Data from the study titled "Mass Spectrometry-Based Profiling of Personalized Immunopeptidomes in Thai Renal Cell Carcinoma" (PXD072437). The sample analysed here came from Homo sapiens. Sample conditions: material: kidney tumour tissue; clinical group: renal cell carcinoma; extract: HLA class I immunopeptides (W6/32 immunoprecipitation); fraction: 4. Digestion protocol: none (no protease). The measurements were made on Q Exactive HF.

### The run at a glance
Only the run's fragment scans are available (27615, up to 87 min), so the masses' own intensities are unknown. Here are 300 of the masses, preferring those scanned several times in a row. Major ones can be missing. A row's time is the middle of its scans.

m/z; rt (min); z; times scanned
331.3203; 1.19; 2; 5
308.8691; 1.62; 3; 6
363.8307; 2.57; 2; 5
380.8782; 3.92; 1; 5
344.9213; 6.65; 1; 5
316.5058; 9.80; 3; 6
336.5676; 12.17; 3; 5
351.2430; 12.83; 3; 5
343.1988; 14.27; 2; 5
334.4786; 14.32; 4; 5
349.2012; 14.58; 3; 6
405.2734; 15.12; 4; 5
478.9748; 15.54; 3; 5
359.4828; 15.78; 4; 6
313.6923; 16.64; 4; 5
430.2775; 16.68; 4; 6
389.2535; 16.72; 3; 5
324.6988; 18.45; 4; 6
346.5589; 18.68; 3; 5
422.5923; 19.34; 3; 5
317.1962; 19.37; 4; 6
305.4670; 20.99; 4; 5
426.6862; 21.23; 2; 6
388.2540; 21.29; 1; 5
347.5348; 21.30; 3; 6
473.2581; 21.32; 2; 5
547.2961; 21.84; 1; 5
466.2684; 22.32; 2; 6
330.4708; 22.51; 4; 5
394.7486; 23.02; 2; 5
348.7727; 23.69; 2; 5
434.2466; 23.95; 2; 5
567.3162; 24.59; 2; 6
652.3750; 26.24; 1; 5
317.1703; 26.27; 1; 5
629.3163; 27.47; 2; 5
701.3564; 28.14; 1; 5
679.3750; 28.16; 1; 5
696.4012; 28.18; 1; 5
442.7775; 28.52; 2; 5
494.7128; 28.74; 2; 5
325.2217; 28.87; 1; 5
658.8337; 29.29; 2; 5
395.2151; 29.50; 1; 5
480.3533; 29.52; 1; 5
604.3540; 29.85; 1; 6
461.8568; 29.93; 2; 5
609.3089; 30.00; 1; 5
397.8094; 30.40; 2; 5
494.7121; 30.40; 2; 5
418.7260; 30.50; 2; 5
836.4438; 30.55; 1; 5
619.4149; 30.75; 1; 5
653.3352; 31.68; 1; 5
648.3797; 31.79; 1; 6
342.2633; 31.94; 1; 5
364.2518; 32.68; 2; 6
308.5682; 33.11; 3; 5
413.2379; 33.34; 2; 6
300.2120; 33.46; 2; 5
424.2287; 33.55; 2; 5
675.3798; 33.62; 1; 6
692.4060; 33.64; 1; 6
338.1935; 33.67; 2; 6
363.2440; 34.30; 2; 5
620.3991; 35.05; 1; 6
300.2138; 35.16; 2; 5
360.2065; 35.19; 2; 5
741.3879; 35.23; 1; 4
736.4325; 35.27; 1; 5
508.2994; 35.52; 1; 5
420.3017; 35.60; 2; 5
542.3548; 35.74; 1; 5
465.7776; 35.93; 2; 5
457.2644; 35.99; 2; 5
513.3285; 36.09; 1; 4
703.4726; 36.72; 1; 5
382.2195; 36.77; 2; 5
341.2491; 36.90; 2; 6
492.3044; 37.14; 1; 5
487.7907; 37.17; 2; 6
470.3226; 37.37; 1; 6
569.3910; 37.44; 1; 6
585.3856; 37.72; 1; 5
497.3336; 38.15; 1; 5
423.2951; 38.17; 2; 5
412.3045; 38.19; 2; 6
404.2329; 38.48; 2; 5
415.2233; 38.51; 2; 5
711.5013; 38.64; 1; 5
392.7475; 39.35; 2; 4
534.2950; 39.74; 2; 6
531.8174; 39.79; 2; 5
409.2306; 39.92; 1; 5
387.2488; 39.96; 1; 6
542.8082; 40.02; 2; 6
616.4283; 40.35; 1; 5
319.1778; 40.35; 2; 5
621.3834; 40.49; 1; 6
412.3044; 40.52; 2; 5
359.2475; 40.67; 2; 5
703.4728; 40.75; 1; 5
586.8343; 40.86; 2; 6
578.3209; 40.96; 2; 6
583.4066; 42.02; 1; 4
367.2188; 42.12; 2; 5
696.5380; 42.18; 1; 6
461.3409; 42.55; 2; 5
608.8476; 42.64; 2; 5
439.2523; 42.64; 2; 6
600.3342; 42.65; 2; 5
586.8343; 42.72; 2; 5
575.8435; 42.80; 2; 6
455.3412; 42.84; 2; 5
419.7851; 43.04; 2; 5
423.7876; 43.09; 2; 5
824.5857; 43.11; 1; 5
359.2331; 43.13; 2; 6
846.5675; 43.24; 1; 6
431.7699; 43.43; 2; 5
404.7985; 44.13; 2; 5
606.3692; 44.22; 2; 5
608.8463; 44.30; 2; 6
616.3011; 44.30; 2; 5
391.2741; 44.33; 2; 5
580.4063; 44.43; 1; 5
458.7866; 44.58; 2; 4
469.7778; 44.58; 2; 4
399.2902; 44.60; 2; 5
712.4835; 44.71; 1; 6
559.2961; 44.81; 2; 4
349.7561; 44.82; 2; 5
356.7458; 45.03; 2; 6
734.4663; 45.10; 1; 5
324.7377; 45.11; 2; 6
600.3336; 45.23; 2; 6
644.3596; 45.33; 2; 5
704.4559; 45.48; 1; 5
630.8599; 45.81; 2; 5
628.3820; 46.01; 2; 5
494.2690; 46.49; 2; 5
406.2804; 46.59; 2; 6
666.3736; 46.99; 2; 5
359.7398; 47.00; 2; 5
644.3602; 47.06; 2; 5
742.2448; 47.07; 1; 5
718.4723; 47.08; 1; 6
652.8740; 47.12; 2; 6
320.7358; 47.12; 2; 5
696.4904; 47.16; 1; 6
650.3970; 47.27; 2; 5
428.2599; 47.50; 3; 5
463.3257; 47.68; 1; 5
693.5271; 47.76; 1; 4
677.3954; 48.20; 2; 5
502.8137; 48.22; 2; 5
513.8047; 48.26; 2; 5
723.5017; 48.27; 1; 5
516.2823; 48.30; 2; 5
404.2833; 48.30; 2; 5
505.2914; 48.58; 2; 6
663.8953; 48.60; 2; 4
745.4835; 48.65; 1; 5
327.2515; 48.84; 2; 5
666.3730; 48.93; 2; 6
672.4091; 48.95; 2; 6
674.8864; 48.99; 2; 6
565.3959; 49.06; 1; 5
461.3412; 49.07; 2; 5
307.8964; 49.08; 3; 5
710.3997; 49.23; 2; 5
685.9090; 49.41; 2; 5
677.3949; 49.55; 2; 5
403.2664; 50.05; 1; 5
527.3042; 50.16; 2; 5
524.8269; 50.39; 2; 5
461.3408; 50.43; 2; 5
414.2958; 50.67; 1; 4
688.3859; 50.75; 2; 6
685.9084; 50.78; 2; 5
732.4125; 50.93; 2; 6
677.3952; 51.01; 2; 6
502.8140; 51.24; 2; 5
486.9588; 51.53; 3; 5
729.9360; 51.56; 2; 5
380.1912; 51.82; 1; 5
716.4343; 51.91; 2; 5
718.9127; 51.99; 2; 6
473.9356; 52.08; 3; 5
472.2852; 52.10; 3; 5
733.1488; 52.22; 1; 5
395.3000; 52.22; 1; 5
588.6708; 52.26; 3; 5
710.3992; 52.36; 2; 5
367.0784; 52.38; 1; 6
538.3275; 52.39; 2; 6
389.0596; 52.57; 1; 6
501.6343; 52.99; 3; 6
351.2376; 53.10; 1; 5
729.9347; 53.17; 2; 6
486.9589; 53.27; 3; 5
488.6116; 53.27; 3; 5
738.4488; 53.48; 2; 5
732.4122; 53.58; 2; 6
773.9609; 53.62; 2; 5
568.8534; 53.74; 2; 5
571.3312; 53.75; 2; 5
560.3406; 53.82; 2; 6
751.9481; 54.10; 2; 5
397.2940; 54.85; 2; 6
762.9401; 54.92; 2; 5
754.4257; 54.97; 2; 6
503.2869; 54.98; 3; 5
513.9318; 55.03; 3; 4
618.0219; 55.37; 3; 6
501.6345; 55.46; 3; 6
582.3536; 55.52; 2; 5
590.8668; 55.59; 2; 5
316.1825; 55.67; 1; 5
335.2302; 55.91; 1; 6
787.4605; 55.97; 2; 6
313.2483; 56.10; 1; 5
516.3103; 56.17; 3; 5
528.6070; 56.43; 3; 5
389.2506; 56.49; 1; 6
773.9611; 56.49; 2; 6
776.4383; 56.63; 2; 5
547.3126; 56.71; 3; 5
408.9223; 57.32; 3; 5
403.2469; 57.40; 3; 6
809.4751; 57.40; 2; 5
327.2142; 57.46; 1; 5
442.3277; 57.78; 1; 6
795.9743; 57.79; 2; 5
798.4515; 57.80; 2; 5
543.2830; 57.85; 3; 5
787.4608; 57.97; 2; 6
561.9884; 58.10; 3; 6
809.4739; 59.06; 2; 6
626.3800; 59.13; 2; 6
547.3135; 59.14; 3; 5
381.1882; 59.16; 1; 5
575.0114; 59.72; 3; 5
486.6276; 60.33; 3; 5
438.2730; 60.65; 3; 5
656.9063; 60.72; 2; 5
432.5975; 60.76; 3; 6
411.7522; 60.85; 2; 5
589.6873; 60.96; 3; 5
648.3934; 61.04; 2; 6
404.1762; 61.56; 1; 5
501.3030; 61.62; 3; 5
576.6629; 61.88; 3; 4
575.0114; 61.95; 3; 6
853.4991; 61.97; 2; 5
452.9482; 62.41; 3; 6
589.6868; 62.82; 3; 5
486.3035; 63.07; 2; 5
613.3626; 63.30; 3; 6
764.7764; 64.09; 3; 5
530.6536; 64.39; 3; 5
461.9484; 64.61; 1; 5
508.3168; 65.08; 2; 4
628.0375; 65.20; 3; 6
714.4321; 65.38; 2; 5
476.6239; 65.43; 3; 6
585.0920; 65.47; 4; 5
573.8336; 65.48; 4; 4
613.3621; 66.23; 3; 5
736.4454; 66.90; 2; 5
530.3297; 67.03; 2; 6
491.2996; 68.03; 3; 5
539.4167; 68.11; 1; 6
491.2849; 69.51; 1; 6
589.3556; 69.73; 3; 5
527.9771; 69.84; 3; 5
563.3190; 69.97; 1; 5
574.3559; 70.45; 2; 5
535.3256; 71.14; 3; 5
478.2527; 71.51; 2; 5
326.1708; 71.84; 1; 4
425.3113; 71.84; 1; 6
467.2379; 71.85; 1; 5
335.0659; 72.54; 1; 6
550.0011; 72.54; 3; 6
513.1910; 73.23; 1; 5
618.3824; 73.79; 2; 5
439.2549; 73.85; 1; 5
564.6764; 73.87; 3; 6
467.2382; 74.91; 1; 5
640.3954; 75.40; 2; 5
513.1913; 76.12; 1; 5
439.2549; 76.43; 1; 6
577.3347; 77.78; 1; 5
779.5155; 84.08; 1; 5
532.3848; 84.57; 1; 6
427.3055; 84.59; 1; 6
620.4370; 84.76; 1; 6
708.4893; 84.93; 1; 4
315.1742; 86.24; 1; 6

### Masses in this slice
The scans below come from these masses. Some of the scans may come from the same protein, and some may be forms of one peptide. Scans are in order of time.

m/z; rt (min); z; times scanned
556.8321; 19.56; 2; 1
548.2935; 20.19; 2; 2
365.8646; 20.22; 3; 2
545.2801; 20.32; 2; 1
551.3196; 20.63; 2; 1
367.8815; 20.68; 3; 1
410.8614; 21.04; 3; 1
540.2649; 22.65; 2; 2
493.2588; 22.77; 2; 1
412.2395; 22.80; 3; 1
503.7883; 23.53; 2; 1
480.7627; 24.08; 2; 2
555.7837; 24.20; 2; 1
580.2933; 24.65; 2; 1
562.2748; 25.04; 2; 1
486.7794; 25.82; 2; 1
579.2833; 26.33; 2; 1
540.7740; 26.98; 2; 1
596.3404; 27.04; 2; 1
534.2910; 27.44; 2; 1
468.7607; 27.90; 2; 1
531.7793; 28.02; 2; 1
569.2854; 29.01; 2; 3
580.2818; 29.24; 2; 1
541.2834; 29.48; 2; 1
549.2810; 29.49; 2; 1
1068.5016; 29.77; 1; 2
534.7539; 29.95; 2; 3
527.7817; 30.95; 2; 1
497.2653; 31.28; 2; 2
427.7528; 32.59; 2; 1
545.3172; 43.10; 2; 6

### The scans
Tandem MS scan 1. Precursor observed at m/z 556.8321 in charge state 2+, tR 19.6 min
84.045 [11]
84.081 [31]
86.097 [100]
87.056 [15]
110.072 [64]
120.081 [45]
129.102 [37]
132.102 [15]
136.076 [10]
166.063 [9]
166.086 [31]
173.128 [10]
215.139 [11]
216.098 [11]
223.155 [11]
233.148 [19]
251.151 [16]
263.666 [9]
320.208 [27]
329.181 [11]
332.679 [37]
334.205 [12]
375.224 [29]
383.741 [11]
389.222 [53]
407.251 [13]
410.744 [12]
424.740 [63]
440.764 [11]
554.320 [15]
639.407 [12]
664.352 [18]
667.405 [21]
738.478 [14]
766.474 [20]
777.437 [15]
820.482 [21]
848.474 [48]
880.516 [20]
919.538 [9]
Annotation:
132.102	y1 +L
233.148	y2 +T
251.151	b2 +IH
407.251	b3 +R
554.320	b4 +F
667.405	b5 +I
334.205	b5^2+
766.474	b6 +V
383.741	b6^2+
880.516	b7 +N
440.764	b7^2+
215.139	y2-H2O
329.181	y3-H2O
375.224	b6-NH3^2+
223.155	a2
639.407	a5
738.478	a6
216.098	internal NT
86.097	imm. L/I
87.056	imm. N
110.072	imm. H
120.081	imm. F
Match: IHRFIVNTL (confidence 0.99)
Source protein: Replication protein A 70 kDa DNA-binding subunit (RPA1, P27694)

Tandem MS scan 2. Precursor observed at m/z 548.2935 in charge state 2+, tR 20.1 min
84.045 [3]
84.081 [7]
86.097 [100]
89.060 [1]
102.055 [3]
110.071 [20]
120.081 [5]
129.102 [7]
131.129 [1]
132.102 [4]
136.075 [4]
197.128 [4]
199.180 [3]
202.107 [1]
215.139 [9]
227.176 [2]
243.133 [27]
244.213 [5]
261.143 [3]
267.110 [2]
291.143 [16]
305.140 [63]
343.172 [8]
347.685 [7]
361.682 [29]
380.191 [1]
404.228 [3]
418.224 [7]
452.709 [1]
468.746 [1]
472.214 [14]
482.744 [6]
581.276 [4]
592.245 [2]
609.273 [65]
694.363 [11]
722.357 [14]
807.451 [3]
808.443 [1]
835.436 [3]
Annotation:
132.102	y1 +L
261.143	y2 +E
343.172	b3 +RAD
472.214	b4 +E
609.273	b5 +H
305.140	b5^2+
722.357	b6 +I
361.682	b6^2+
835.436	b7 +L
418.224	b7^2+
482.744	b8^2+ +E
243.133	y2-H2O
592.245	b5-NH3
581.276	a5
694.363	a6
807.451	a7
199.180	internal IL-CO
227.176	internal IL
267.110	internal EH
380.191	internal EHI
84.045	imm. E-H2O
86.097	imm. L/I
102.055	imm. E
110.071	imm. H
Match: RADEHILEL (confidence 0.99)
Source protein: Exocyst complex component 3-like protein 2 (EXOC3L2, Q2M3D2)

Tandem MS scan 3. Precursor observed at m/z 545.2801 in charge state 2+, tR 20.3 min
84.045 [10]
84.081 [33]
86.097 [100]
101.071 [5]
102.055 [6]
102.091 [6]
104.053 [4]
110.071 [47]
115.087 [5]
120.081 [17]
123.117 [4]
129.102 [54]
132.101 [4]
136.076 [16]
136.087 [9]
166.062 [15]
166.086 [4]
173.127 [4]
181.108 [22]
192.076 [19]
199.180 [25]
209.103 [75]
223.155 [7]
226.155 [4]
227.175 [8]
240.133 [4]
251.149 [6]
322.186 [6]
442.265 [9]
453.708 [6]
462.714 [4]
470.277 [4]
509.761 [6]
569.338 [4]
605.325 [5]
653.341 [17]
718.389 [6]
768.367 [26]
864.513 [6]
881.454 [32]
Annotation:
653.341	y5
768.367	y6 +D
881.454	y7 +L
509.761	y8^2+ +H
209.103	b2 +AH
322.186	b3 +L
181.108	a2
223.155	internal HL-CO
251.149	internal HL
86.097	imm. L/I
104.053	imm. M
110.071	imm. H
136.076	imm. Y
Match: AHLDLARMY (confidence 0.99)
Source protein: Antiviral innate immune response effector IFIT1 (IFIT1, P09914)

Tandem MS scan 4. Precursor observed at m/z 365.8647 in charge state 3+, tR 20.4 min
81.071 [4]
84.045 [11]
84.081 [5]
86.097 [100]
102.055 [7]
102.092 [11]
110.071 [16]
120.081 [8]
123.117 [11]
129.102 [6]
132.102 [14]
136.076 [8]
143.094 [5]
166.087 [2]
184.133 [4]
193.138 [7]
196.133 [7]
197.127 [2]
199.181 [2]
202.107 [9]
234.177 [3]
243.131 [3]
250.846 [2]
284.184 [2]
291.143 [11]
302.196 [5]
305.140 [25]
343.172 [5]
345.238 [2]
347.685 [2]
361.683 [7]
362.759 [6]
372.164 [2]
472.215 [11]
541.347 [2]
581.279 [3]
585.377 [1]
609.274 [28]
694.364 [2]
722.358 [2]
The same neutral mass as scan 2, at another charge and at about the same time. Recurring here: that scan's b3, b4, b5, b5^2+, b6, b6^2+ and y1.
Annotation:
132.102	y1 +L
343.172	b3 +RAD
472.215	b4 +E
609.274	b5 +H
305.140	b5^2+
722.358	b6 +I
361.683	b6^2+
243.131	y2-H2O
581.279	a5
694.364	a6
84.045	imm. E-H2O
86.097	imm. L/I
102.055	imm. E
110.071	imm. H
Match: RADEHILEL (confidence 0.99)
Source protein: Exocyst complex component 3-like protein 2 (EXOC3L2, Q2M3D2)

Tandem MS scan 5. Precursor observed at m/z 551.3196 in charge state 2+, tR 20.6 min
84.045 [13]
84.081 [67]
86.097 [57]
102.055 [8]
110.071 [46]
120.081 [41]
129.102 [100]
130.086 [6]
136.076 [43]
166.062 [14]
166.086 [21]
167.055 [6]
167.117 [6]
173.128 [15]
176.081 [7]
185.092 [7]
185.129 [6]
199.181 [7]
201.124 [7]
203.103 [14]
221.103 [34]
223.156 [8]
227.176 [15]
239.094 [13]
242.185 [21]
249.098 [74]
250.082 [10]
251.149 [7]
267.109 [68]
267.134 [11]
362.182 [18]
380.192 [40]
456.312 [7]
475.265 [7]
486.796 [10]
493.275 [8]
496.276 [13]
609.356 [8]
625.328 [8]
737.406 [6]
Annotation:
166.086	y1 +F
267.134	y2 +T
496.276	y4 +KT
609.356	y5 +L
486.796	y8^2+ +HLI
267.109	b2 +EH
380.192	b3 +L
493.275	b4 +I
249.098	b2-H2O
362.182	b3-H2O
475.265	b4-H2O
102.055	a1
185.092	internal TT-H2O
199.181	internal LI-CO
203.103	internal TT
223.156	internal HL-CO
227.176	internal LI
242.185	internal LK
251.149	internal HL
84.045	imm. E-H2O
84.081	imm. K-NH3
86.097	imm. L/I
110.071	imm. H
120.081	imm. F
Match: EHLILKTTF (confidence 0.99)
Source protein: Protein transport protein Sec31A (SEC31A, O94979)

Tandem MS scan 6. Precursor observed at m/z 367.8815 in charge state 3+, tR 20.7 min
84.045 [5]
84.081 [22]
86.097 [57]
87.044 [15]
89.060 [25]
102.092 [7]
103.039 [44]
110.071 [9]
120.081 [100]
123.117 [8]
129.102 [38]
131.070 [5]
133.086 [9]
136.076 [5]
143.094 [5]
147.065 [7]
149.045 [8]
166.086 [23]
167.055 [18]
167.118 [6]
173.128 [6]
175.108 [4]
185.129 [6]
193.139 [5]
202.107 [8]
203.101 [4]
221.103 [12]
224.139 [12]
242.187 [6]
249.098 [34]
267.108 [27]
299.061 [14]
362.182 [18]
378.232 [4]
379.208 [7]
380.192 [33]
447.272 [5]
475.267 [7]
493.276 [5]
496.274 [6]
The same neutral mass as scan 5, at another charge and at about the same time. Shared peaks include scan 5's b2, b3, b4, y1 and y4.
Annotation:
166.086	y1 +F
496.274	y4 +KTT
267.108	b2 +EH
380.192	b3 +L
493.276	b4 +I
249.098	b2-H2O
362.182	b3-H2O
475.267	b4-H2O
175.108	internal TT-CO
203.101	internal TT
242.187	internal LK
84.045	imm. E-H2O
84.081	imm. K-NH3
86.097	imm. L/I
110.071	imm. H
120.081	imm. F
Match: EHLILKTTF (confidence 0.99)
Source protein: Protein transport protein Sec31A (SEC31A, O94979)

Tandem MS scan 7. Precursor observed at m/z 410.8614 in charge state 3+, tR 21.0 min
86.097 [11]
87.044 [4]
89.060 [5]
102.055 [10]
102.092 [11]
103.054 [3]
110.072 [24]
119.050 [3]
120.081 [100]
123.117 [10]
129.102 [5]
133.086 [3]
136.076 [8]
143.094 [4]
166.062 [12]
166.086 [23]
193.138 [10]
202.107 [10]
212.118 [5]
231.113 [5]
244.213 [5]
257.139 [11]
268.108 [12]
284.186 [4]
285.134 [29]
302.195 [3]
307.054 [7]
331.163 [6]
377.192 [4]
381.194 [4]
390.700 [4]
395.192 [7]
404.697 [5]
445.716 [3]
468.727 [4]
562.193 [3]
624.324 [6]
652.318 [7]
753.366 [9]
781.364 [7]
Annotation:
166.086	y1 +F
285.134	b2 +FH
331.163	b5^2+ +YGR
404.697	b6^2+ +F
468.727	b7^2+ +Q
257.139	a2
377.192	internal YGR
102.055	imm. E
110.072	imm. H
120.081	imm. F
136.076	imm. Y
Match: FHYGRFQEF (confidence 0.99)
Source protein: Antiviral innate immune response effector IFIT1 (IFIT1, P09914)

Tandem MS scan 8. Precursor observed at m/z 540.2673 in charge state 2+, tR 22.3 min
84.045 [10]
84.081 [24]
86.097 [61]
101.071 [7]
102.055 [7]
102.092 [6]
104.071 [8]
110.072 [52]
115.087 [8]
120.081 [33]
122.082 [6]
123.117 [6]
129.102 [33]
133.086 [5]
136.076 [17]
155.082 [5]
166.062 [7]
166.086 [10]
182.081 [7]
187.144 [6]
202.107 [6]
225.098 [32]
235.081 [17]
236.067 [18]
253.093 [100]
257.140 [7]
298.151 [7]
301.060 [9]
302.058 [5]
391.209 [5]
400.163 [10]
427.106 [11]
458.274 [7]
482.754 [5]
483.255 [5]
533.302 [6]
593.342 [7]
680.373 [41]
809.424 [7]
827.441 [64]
Annotation:
166.086	y1 +F
593.342	y5
680.373	y6 +S
827.441	y7 +F
482.754	y8^2+ +H
253.093	b2 +DH
400.163	b3 +F
809.424	y7-H2O
235.081	b2-H2O
225.098	a2
86.097	imm. L/I
110.072	imm. H
120.081	imm. F
483.255	y8^2+ isotope
Match: DHFSARLSF (confidence 0.99)
Source protein: Disco-interacting protein 2 homolog A (DIP2A, Q14689)

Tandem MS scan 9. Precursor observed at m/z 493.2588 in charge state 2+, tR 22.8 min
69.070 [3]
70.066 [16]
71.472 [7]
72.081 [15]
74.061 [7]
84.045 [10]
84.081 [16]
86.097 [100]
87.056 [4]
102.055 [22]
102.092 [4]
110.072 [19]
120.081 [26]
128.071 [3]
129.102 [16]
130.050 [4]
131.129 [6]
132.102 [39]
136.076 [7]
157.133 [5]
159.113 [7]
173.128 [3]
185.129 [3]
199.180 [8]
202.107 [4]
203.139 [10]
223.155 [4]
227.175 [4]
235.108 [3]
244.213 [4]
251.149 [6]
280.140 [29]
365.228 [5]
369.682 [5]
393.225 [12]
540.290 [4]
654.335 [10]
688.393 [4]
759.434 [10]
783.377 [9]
Annotation:
132.102	y1 +L
203.139	y2 +A
280.140	b3 +AAH
393.225	b4 +I
540.290	b5 +F
654.335	b6 +N
783.377	b7 +E
185.129	y2-H2O
365.228	a4
223.155	internal HI-CO
251.149	internal HI
84.045	imm. E-H2O
86.097	imm. L/I
87.056	imm. N
102.055	imm. E
110.072	imm. H
120.081	imm. F
Match: AAHIFNEAL (confidence 0.99)
Source protein: Unconventional myosin-Ib (MYO1B, O43795)

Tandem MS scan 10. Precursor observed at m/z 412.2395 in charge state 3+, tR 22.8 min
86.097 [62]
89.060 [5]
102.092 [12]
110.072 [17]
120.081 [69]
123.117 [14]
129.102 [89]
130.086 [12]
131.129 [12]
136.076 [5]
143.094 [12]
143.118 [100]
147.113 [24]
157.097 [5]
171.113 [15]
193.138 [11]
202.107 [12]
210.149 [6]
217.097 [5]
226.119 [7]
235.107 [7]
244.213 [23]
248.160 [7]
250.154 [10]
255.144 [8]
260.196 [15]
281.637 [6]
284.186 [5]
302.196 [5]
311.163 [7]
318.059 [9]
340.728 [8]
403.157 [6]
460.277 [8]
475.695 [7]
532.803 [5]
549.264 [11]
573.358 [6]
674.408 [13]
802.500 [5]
Annotation:
147.113	y1 +K
260.196	y2 +L
460.277	y4 +AE
573.358	y5 +L
674.408	y6 +T
802.500	y7 +K
532.803	y9^2+ +FD
171.113	b2 +AV
129.102	y1-H2O
130.086	y1-NH3
143.118	a2
86.097	imm. L/I
120.081	imm. F
Match: AVFDKTLAELK (confidence 0.99)
Source protein: Activating transcription factor 7-interacting protein 1 (ATF7IP, Q6VMQ6)

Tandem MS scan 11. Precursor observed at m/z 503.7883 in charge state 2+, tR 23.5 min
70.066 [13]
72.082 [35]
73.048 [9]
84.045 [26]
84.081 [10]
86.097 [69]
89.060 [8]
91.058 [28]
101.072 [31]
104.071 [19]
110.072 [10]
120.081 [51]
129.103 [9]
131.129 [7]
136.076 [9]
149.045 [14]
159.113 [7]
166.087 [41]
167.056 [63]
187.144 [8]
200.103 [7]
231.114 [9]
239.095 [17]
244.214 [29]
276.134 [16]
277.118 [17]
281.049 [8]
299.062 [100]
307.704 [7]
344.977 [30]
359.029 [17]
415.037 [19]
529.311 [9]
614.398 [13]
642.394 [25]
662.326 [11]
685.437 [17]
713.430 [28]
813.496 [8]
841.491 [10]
Annotation:
166.087	y1 +F
529.311	b5
642.394	b6 +L
713.430	b7 +A
841.491	b8 +Q
276.134	y2-H2O
277.118	y2-NH3
187.144	a2
614.398	a6
685.437	a7
813.496	a8
84.045	imm. Q-NH3
86.097	imm. L/I
101.072	imm. Q
120.081	imm. F
Match: TLRASLAQF (confidence 0.99)
Source protein: Nesprin-2 (SYNE2, Q8WXH0)

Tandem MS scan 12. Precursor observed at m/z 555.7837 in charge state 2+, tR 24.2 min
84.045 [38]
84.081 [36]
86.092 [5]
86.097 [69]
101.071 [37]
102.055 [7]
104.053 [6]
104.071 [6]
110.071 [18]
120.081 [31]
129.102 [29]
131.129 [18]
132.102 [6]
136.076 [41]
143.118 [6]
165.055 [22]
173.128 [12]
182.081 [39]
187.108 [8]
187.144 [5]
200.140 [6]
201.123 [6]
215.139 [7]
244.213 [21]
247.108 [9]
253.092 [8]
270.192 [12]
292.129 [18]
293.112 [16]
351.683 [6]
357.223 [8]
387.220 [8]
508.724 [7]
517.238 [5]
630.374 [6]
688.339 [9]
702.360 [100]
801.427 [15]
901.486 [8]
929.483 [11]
Annotation:
182.081	y1 +Y
201.123	b2 +SL
357.223	b3 +R
702.360	b6 +VMD
351.683	b6^2+
801.427	b7 +V
929.483	b8 +Q
292.129	y2-H2O
293.112	y2-NH3
173.128	a2
901.486	a8
270.192	internal LR
84.045	imm. Q-NH3
86.097	imm. L/I
101.071	imm. Q
104.053	imm. M
136.076	imm. Y
Match: SLRVMDVQY (confidence 0.99)
Source protein: MHC class II transactivator (CIITA, P33076)

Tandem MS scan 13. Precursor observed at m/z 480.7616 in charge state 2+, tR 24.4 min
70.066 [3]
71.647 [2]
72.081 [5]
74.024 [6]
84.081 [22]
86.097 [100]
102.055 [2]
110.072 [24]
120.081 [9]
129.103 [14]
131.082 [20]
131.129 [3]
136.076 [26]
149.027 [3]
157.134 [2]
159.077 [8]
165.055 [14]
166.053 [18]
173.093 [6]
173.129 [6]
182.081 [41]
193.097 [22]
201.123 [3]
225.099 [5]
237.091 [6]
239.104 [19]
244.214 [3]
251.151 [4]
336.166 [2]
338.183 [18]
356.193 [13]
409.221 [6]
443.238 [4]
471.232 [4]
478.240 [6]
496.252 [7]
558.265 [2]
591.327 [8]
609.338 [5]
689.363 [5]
Annotation:
182.081	y1 +Y
239.104	y2 +G
338.183	b3 +THV
409.221	b4 +A
496.252	b5 +S
609.338	b6 +L
478.240	b5-H2O
591.327	b6-H2O
131.082	internal AS-CO
159.077	internal AS
173.129	internal SL-CO
201.123	internal SL
72.081	imm. V
86.097	imm. L/I
110.072	imm. H
136.076	imm. Y
Match: THVASLLGY (confidence 0.99)
Source protein: Probable E3 ubiquitin-protein ligase HERC1 (HERC1, Q15751)

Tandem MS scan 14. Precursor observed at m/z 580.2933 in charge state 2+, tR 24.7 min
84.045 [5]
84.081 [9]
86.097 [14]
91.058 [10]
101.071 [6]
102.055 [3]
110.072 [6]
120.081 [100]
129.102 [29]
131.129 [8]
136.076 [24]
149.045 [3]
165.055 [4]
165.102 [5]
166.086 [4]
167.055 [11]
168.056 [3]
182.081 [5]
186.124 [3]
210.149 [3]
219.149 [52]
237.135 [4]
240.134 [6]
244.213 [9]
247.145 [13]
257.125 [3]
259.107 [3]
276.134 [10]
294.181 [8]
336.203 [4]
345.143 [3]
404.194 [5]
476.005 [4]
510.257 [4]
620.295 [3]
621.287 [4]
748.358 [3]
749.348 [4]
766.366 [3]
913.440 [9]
Annotation:
166.086	y1 +F
294.181	y2 +K
510.257	y4 +SE
766.366	y6 +QQ
913.440	y7 +F
247.145	b2 +FV
620.295	y5-H2O
621.287	y5-NH3
748.358	y6-H2O
749.348	y6-NH3
219.149	a2
257.125	internal QQ
276.134	internal FQ
345.143	internal QSE
404.194	internal FQQ
84.045	imm. E-H2O
84.081	imm. K-NH3
101.071	imm. Q
102.055	imm. E
120.081	imm. F
Match: FVFQQSEKF (confidence 0.99)
Source protein: Inhibitor of nuclear factor kappa-B kinase-interacting protein (IKBIP, Q70UQ0)

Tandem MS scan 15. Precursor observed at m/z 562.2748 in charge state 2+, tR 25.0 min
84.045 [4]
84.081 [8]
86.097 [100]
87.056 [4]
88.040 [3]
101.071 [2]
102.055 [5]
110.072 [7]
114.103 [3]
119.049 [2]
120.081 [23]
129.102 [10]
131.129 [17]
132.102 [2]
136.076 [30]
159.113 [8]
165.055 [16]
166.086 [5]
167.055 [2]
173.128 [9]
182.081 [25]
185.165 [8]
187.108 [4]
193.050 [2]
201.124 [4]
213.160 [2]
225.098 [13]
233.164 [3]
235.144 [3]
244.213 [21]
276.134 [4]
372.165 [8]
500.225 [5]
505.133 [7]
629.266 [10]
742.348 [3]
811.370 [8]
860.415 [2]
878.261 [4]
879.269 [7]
Annotation:
182.081	y1 +Y
225.098	b2 +SH
372.165	b3 +F
500.225	b4 +Q
629.266	b5 +E
742.348	b6 +L
811.370	b7-H2O
173.128	internal LS-CO
201.124	internal LS
276.134	internal FQ
84.045	imm. E-H2O
86.097	imm. L/I
101.071	imm. Q
102.055	imm. E
110.072	imm. H
120.081	imm. F
136.076	imm. Y
Match: SHFQELSIY (confidence 0.99)
Source protein: Double-stranded RNA-specific adenosine deaminase (ADAR, P55265)

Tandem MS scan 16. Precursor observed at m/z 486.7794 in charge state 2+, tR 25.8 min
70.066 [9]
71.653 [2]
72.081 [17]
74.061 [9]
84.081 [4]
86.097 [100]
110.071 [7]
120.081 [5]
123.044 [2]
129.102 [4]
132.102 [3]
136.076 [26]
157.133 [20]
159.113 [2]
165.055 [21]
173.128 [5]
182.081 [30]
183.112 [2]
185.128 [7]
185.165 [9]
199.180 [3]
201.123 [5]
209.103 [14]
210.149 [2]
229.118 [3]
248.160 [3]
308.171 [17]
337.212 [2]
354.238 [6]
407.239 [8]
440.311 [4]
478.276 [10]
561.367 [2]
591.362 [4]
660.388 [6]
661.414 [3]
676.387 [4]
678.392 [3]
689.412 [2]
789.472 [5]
Annotation:
182.081	y1 +Y
209.103	b2 +AH
308.171	b3 +V
407.239	b4 +V
478.276	b5 +A
591.362	b6 +L
678.392	b7 +S
157.133	internal AL-CO
173.128	internal LS-CO
183.112	internal LS-H2O
185.128	internal AL
201.123	internal LS
72.081	imm. V
86.097	imm. L/I
110.071	imm. H
136.076	imm. Y
Match: AHVVALSLY (confidence 0.99)
Source protein: Zinc finger SWIM domain-containing protein 5 (ZSWIM5, Q9P217) (or a close relative)

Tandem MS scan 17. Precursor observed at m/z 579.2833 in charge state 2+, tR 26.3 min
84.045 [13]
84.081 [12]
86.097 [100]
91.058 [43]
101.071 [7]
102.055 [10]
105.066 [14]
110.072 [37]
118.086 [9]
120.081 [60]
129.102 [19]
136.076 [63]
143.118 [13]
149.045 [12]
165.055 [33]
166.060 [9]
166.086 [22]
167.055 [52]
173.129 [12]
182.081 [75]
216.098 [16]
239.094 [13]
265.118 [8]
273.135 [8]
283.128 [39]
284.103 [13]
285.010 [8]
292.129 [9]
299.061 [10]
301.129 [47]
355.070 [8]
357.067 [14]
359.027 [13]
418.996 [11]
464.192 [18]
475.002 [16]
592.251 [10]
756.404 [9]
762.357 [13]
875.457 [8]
Annotation:
182.081	y1 +Y
283.128	y2 +T
301.129	b2 +YH
464.192	b3 +Y
592.251	b4 +Q
762.357	b6 +LG
265.118	y2-H2O
273.135	a2
292.129	internal YQ
84.045	imm. Q-NH3
86.097	imm. L/I
101.071	imm. Q
110.072	imm. H
136.076	imm. Y
Match: YHYQLGLTY (confidence 0.99)
Source protein: Superkiller complex protein 3 (SKIC3, Q6PGP7)

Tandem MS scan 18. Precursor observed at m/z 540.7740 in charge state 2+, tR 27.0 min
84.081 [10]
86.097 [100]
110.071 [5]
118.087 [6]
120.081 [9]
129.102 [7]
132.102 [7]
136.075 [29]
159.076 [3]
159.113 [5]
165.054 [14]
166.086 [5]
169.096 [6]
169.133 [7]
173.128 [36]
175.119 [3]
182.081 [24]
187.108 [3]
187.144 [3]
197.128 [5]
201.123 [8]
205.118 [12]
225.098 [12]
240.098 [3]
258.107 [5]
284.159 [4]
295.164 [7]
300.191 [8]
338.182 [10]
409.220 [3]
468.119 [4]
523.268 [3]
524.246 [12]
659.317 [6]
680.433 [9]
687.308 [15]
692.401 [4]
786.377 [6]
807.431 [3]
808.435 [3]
Annotation:
182.081	y1 +Y
295.164	y2 +L
225.098	b2 +SH
338.182	b3 +L
409.220	b4 +A
524.246	b5 +D
687.308	b6 +Y
786.377	b7 +V
659.317	a6
86.097	imm. L/I
110.071	imm. H
136.075	imm. Y
Match: SHLADYVLY (confidence 0.99)
Source protein: Alpha-mannosidase 2 (MAN2A1, Q16706)

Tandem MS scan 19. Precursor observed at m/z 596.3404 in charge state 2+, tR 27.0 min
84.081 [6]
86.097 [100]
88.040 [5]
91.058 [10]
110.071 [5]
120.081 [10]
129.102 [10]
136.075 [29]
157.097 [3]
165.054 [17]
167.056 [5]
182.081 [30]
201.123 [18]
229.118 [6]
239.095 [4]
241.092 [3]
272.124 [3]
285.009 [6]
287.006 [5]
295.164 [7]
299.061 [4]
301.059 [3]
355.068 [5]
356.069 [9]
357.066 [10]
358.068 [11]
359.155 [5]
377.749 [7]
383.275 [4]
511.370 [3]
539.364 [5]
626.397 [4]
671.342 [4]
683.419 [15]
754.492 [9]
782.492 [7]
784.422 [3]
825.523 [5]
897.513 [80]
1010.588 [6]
Annotation:
182.081	y1 +Y
295.164	y2 +L
383.275	b3 +LLR
539.364	b5 +GV
626.397	b6 +S
683.419	b7 +G
782.492	b8 +V
897.513	b9 +D
1010.588	b10 +L
511.370	a5
754.492	a8
129.102	internal GV-CO
157.097	internal GV
201.123	internal DL-CO
229.118	internal DL
272.124	internal GVD
359.155	internal SGVD
86.097	imm. L/I
88.040	imm. D
136.075	imm. Y
Match: LLRGVSGVDLY (confidence 0.99)
Source protein: Nuclear receptor corepressor 2 (NCOR2, Q9Y618)

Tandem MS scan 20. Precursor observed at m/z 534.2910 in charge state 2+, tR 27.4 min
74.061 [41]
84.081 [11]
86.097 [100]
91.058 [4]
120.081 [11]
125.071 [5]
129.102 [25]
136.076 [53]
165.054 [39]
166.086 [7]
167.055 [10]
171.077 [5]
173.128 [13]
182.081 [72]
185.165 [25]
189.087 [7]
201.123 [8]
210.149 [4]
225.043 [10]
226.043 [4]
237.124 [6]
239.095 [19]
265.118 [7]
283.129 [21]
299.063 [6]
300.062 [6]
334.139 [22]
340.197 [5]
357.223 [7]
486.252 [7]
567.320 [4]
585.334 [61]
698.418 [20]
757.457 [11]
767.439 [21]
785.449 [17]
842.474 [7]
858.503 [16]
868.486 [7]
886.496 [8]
Annotation:
182.081	y1 +Y
283.129	y2 +T
201.123	b2 +SL
357.223	b3 +R
585.334	b5 +ID
698.418	b6 +L
785.449	b7 +S
886.496	b8 +T
265.118	y2-H2O
340.197	b3-NH3
567.320	b5-H2O
767.439	b7-H2O
868.486	b8-H2O
173.128	a2
757.457	a7
858.503	a8
171.077	internal ST-H2O
189.087	internal ST
74.061	imm. T
86.097	imm. L/I
136.076	imm. Y
Match: SLRIDLSTY (confidence 0.99)
Source protein: Protein unc-13 homolog B (UNC13B, O14795)

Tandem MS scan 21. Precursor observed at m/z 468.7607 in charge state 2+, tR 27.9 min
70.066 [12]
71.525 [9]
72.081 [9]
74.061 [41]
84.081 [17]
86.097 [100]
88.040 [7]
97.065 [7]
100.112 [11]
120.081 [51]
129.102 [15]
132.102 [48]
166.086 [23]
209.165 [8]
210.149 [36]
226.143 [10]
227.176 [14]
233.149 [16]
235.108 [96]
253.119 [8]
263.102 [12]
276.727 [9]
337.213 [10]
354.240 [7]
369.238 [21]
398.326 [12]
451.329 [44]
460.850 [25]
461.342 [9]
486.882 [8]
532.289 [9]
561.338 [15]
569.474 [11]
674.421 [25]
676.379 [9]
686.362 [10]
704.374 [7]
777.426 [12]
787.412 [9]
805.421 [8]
Annotation:
132.102	y1 +L
233.149	y2 +T
561.338	y5 +RAT
674.421	y6 +L
263.102	b2 +DF
532.289	b4 +LR
704.374	b6 +AT
805.421	b7 +T
686.362	b6-H2O
787.412	b7-H2O
88.040	a1
235.108	a2
676.379	a6
777.426	a7
74.061	imm. T
86.097	imm. L/I
120.081	imm. F
Match: DFLRATTL (confidence 0.99)
Source protein: Friend leukemia integration 1 transcription factor (FLI1, Q01543)

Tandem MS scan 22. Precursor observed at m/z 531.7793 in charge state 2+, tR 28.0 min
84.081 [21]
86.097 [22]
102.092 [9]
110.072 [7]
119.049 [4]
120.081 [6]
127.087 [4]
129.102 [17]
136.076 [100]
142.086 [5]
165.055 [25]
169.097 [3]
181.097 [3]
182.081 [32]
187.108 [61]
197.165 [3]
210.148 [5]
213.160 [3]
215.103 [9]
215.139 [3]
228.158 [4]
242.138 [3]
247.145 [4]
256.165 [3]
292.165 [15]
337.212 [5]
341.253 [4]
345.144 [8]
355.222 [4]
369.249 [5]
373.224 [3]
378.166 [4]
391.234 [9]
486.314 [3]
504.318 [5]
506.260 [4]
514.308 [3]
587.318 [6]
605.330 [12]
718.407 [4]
Annotation:
182.081	y1 +Y
345.144	y2 +Y
215.103	b2 +DV
378.166	b3 +Y
506.260	b4 +K
605.330	b5 +V
718.407	b6 +I
587.318	b5-H2O
187.108	a2
213.160	internal VI
292.165	internal YK
341.253	internal KVI
391.234	internal VYK
504.318	internal YKVI
84.081	imm. K-NH3
86.097	imm. L/I
136.076	imm. Y
Match: DVYKVIYY (confidence 0.99)
Source protein: High affinity immunoglobulin epsilon receptor subunit alpha (FCER1A, P12319)

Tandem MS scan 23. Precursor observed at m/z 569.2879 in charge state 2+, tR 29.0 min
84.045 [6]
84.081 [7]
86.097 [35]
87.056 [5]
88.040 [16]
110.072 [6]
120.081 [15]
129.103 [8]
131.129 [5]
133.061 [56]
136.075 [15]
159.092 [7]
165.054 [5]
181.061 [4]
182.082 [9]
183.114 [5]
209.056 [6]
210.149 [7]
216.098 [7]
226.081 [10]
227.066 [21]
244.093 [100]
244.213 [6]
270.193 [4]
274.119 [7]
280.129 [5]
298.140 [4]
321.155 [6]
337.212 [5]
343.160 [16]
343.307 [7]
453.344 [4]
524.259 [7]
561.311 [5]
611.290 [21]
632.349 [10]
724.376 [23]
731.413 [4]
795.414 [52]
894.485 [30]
Annotation:
182.082	y1 +Y
524.259	y3 +WR
611.290	y4 +S
724.376	y5 +L
795.414	y6 +A
894.485	y7 +V
244.093	b2 +DQ
343.160	b3 +V
321.155	y2-NH3
226.081	b2-H2O
227.066	b2-NH3
88.040	a1
216.098	a2
274.119	internal SW
84.045	imm. Q-NH3
86.097	imm. L/I
136.075	imm. Y
159.092	imm. W
Match: DQVALSWRY (confidence 0.99)
Source protein: Collagen alpha-2(VI) chain (COL6A2, P12110)

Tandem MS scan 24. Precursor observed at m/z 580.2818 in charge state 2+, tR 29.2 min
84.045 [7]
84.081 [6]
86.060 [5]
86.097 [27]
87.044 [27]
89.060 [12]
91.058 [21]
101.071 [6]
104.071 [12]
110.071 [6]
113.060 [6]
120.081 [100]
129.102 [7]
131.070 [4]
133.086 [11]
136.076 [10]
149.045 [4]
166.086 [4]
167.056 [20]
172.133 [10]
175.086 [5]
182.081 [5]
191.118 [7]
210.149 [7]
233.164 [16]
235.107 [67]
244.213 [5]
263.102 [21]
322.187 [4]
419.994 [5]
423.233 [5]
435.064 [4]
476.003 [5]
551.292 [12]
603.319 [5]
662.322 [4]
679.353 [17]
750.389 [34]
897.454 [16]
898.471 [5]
Annotation:
166.086	y1 +F
322.187	y2 +R
423.233	y3 +T
551.292	y4 +Q
679.353	y5 +Q
750.389	y6 +A
897.454	y7 +F
263.102	b2 +DF
662.322	y5-NH3
235.107	a2
84.045	imm. Q-NH3
101.071	imm. Q
120.081	imm. F
Match: DFFAQQTRF (confidence 0.99)
Source protein: Mesoderm induction early response protein 1 (MIER1, Q8N108)

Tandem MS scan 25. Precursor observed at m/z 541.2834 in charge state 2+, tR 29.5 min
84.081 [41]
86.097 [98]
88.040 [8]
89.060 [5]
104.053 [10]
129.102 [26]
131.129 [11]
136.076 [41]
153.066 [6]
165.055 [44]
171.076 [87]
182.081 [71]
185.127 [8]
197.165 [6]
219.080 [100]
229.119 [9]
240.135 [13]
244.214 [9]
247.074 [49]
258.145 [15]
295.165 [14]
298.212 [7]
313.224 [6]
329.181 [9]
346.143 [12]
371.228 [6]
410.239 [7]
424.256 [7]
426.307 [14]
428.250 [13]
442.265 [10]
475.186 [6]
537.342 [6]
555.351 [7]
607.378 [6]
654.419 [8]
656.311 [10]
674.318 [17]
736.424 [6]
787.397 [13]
Annotation:
182.081	y1 +Y
295.165	y2 +L
607.378	y5 +KAL
736.424	y6 +E
247.074	b2 +DM
346.143	b3 +V
475.186	b4 +E
674.318	b6 +KA
787.397	b7 +L
656.311	b6-H2O
88.040	a1
219.080	a2
185.127	internal AL
229.119	internal VE
240.135	internal EK-H2O
258.145	internal EK
298.212	internal ALL
313.224	internal KAL
329.181	internal EKA
426.307	internal KALL
428.250	internal VEKA
442.265	internal EKAL
84.081	imm. K-NH3
86.097	imm. L/I
104.053	imm. M
136.076	imm. Y
Match: DMVEKALLY (confidence 0.99)
Source protein: Unconventional myosin-Id (MYO1D, O94832)

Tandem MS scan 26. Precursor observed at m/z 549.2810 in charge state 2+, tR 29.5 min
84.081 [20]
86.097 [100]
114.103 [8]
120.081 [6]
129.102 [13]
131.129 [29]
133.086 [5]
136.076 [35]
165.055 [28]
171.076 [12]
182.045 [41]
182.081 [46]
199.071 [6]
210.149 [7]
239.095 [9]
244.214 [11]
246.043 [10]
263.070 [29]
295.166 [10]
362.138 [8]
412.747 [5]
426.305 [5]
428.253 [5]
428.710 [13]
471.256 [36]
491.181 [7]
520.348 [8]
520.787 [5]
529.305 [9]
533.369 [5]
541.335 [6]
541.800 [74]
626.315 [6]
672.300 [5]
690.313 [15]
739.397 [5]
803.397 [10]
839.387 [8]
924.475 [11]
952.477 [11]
Against scan 25, the neutral mass is about 16.00 Da heavier. Recurring here: that scan's y1 and y2. Moved by the same mass: scan 25's b2 to 263.070, b3 to 362.138, b4 to 491.181, b6 to 690.313, b7 to 803.397.
Annotation:
182.081	y1 +Y
295.166	y2 +L
263.070	b2 +DM(+15.99)
362.138	b3 +V
491.181	b4 +E
690.313	b6 +KA
803.397	b7 +L
199.071	b2-CH4SO
626.315	b6-CH4SO
672.300	b6-H2O
739.397	b7-CH4SO
426.305	internal KALL
428.253	internal VEKA
84.081	imm. K-NH3
86.097	imm. L/I
136.076	imm. Y
Match: DM(+15.99)VEKALLY (confidence 0.99)
Source protein: Unconventional myosin-Id (MYO1D, O94832)

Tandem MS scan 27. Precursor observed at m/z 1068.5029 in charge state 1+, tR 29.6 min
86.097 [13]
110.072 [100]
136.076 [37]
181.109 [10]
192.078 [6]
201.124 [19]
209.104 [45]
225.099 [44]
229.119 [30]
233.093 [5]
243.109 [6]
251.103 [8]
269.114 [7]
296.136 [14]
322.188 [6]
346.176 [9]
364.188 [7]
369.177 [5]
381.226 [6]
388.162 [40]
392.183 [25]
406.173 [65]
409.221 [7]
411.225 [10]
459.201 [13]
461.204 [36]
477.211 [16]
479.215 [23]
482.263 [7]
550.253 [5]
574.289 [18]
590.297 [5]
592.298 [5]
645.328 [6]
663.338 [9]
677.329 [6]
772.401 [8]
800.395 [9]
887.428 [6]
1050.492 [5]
Annotation:
269.114	y2 +SY
406.173	y3 +H
477.211	y4 +A
590.297	y5 +L
677.329	y6 +S
229.119	b2 +DL
392.183	b3 +Y
479.215	b4 +S
592.298	b5 +L
663.338	b6 +A
800.395	b7 +H
887.428	b8 +S
251.103	y2-H2O
388.162	y3-H2O
459.201	y4-H2O
461.204	b4-H2O
574.289	b5-H2O
645.328	b6-H2O
201.124	a2
364.188	a3
772.401	a7
1050.492	precursor-H2O
181.109	internal AH-CO
209.104	internal AH
225.099	internal HS
296.136	internal AHS
322.188	internal LAH
409.221	internal SLAH
86.097	imm. L/I
110.072	imm. H
136.076	imm. Y
Match: DLYSLAHSY (confidence 0.99)
Source protein: Nuclear protein 1 (NUPR1, O60356)

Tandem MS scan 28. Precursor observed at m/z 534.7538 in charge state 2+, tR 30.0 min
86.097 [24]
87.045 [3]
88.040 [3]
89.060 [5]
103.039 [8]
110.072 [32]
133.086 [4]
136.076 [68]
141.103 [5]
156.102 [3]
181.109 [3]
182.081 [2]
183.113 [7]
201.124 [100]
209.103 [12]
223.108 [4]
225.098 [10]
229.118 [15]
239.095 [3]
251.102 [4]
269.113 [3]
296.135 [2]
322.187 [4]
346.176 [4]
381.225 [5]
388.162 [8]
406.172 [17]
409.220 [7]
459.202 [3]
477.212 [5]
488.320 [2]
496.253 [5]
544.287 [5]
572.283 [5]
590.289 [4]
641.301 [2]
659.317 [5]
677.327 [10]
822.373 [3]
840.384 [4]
The same neutral mass as scan 27, in a different charge state and at about the same time. Shared peaks include scan 27's b2, y2, y3, y4, y5 and y6.
Annotation:
182.081	y1 +Y
269.113	y2 +S
406.172	y3 +H
477.212	y4 +A
590.289	y5 +L
677.327	y6 +S
840.384	y7 +Y
229.118	b2 +DL
251.102	y2-H2O
388.162	y3-H2O
459.202	y4-H2O
572.283	y5-H2O
659.317	y6-H2O
822.373	y7-H2O
88.040	a1
201.124	a2
181.109	internal AH-CO
209.103	internal AH
225.098	internal HS
296.135	internal AHS
322.187	internal LAH
409.220	internal SLAH
86.097	imm. L/I
110.072	imm. H
136.076	imm. Y
Match: DLYSLAHSY (confidence 0.99)
Source protein: Nuclear protein 1 (NUPR1, O60356)

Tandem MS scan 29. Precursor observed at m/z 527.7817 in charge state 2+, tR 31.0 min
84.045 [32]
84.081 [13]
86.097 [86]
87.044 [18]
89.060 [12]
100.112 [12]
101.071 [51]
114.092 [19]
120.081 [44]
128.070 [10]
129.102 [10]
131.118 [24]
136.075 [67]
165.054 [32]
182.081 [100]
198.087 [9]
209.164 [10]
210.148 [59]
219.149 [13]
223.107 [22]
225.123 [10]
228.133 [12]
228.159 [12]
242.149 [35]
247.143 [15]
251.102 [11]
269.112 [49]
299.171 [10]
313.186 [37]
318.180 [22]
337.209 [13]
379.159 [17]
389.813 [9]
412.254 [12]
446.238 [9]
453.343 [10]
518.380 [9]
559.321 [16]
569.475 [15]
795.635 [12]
Annotation:
182.081	y1 +Y
269.112	y2 +S
242.149	b2 +LQ
313.186	b3 +A
412.254	b4 +V
559.321	b5 +F
251.102	y2-H2O
379.159	y3-H2O
225.123	b2-NH3
219.149	internal VF-CO
228.133	internal VQ
247.143	internal VF
299.171	internal QAV
318.180	internal AVF
446.238	internal QAVF
84.045	imm. Q-NH3
86.097	imm. L/I
101.071	imm. Q
120.081	imm. F
136.075	imm. Y
Match: LQAVFVQSY (confidence 0.99)
Source protein: Protein-L-histidine N-pros-methyltransferase (METTL9, Q9H1A3)

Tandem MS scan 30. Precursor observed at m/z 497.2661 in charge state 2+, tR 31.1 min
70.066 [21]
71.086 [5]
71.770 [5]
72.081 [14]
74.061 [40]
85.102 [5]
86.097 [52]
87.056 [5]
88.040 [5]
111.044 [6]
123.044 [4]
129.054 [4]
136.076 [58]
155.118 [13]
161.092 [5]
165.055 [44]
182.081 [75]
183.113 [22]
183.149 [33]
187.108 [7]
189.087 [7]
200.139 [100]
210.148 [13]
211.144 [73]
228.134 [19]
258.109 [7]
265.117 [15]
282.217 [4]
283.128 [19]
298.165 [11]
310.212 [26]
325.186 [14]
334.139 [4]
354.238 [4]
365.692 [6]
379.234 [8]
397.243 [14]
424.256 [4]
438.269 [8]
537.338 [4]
Annotation:
182.081	y1 +Y
283.128	y2 +T
228.134	b2 +NL
325.186	b3 +P
438.269	b4 +L
537.338	b5 +V
265.117	y2-H2O
87.056	a1
200.139	a2
161.092	internal ST-CO
183.149	internal LP-CO
187.108	internal VS
189.087	internal ST
211.144	internal LP
310.212	internal PLV
397.243	internal PLVS
70.066	imm. P
72.081	imm. V
74.061	imm. T
86.097	imm. L/I
136.076	imm. Y
Match: NLPLVSSTY (confidence 0.99)
Source protein: Perilipin-2 (PLIN2, Q99541)

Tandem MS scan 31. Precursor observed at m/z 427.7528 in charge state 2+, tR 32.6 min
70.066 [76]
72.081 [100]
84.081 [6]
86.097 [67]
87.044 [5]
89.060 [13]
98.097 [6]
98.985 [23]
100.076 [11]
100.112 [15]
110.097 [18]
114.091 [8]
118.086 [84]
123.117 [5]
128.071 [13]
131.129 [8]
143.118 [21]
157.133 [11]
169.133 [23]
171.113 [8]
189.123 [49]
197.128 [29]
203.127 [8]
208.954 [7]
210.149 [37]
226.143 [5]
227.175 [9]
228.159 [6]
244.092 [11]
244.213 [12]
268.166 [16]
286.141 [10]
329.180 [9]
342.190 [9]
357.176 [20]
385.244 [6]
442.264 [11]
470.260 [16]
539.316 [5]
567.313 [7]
Annotation:
118.086	y1 +V
189.123	y2 +A
385.244	y4 +PV
357.176	b4
470.260	b5 +L
567.313	b6 +P
100.076	y1-H2O
171.113	y2-H2O
157.133	a2
329.180	a4
442.264	a5
539.316	a6
169.133	internal PV-CO
197.128	internal PV
244.092	internal ADG
268.166	internal GLP
286.141	internal DGL
70.066	imm. P
72.081	imm. V
86.097	imm. L/I
Match: IADGLPVAV (confidence 0.99)
Source protein: Serine/threonine-protein kinase pim-3 (PIM3, Q86V86)

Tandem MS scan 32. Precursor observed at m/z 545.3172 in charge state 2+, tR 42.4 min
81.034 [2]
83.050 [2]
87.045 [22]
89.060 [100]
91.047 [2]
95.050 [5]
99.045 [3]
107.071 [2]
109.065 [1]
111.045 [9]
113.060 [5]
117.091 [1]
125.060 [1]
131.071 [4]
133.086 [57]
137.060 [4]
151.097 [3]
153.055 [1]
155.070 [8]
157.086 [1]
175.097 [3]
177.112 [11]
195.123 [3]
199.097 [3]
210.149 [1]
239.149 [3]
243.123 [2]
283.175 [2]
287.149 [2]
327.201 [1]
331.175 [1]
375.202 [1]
Annotation: nothing assigned
Match: no peptide assigned

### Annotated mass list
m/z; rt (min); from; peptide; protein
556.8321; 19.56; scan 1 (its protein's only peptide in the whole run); IHRFIVNTL; RPA1 (rests on one peptide)
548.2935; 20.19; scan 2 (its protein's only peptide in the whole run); RADEHILEL; EXOC3L2 (rests on one peptide)
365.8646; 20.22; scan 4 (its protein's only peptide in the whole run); RADEHILEL; EXOC3L2 (rests on one peptide)
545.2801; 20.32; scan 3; AHLDLARMY; IFIT1
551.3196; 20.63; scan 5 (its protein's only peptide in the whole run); EHLILKTTF; SEC31A (rests on one peptide)
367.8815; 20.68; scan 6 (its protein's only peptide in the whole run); EHLILKTTF; SEC31A (rests on one peptide)
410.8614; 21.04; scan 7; FHYGRFQEF; IFIT1
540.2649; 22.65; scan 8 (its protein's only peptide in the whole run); DHFSARLSF; DIP2A (rests on one peptide)
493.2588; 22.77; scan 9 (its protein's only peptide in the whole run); AAHIFNEAL; MYO1B (rests on one peptide)
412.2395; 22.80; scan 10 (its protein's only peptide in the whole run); AVFDKTLAELK; ATF7IP (rests on one peptide)
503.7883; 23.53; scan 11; TLRASLAQF; SYNE2
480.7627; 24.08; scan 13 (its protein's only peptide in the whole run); THVASLLGY; HERC1 (rests on one peptide)
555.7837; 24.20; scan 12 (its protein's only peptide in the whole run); SLRVMDVQY; CIITA (rests on one peptide)
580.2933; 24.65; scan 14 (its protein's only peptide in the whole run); FVFQQSEKF; IKBIP (rests on one peptide)
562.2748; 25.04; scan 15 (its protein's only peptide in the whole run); SHFQELSIY; ADAR (rests on one peptide)
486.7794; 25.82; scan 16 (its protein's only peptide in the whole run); AHVVALSLY; ZSWIM5 (or a close relative) (rests on one peptide)
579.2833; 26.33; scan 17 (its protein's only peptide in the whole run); YHYQLGLTY; SKIC3 (rests on one peptide)
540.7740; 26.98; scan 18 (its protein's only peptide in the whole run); SHLADYVLY; MAN2A1 (rests on one peptide)
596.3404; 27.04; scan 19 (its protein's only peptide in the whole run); LLRGVSGVDLY; NCOR2 (rests on one peptide)
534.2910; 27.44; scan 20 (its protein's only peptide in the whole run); SLRIDLSTY; UNC13B (rests on one peptide)
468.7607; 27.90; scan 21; DFLRATTL; FLI1
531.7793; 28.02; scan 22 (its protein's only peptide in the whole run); DVYKVIYY; FCER1A (rests on one peptide)
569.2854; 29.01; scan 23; DQVALSWRY; COL6A2
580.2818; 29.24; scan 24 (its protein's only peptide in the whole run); DFFAQQTRF; MIER1 (rests on one peptide)
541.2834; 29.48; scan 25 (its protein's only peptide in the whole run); DMVEKALLY; MYO1D (rests on one peptide)
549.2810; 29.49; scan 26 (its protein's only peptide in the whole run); DM(+15.99)VEKALLY; MYO1D (rests on one peptide)
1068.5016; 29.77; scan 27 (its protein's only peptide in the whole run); DLYSLAHSY; NUPR1 (rests on one peptide)
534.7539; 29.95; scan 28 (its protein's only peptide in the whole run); DLYSLAHSY; NUPR1 (rests on one peptide)
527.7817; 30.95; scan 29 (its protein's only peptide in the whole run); LQAVFVQSY; METTL9 (rests on one peptide)
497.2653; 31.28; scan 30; NLPLVSSTY; PLIN2
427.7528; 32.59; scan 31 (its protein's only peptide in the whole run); IADGLPVAV; PIM3 (rests on one peptide)
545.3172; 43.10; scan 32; unknown; -

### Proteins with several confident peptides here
- Scans 3 and 7: 2 peptides of Antiviral innate immune response effector IFIT1 (IFIT1, P09914). These scans cover residues 342-350 and 382-390 of its 478 residues.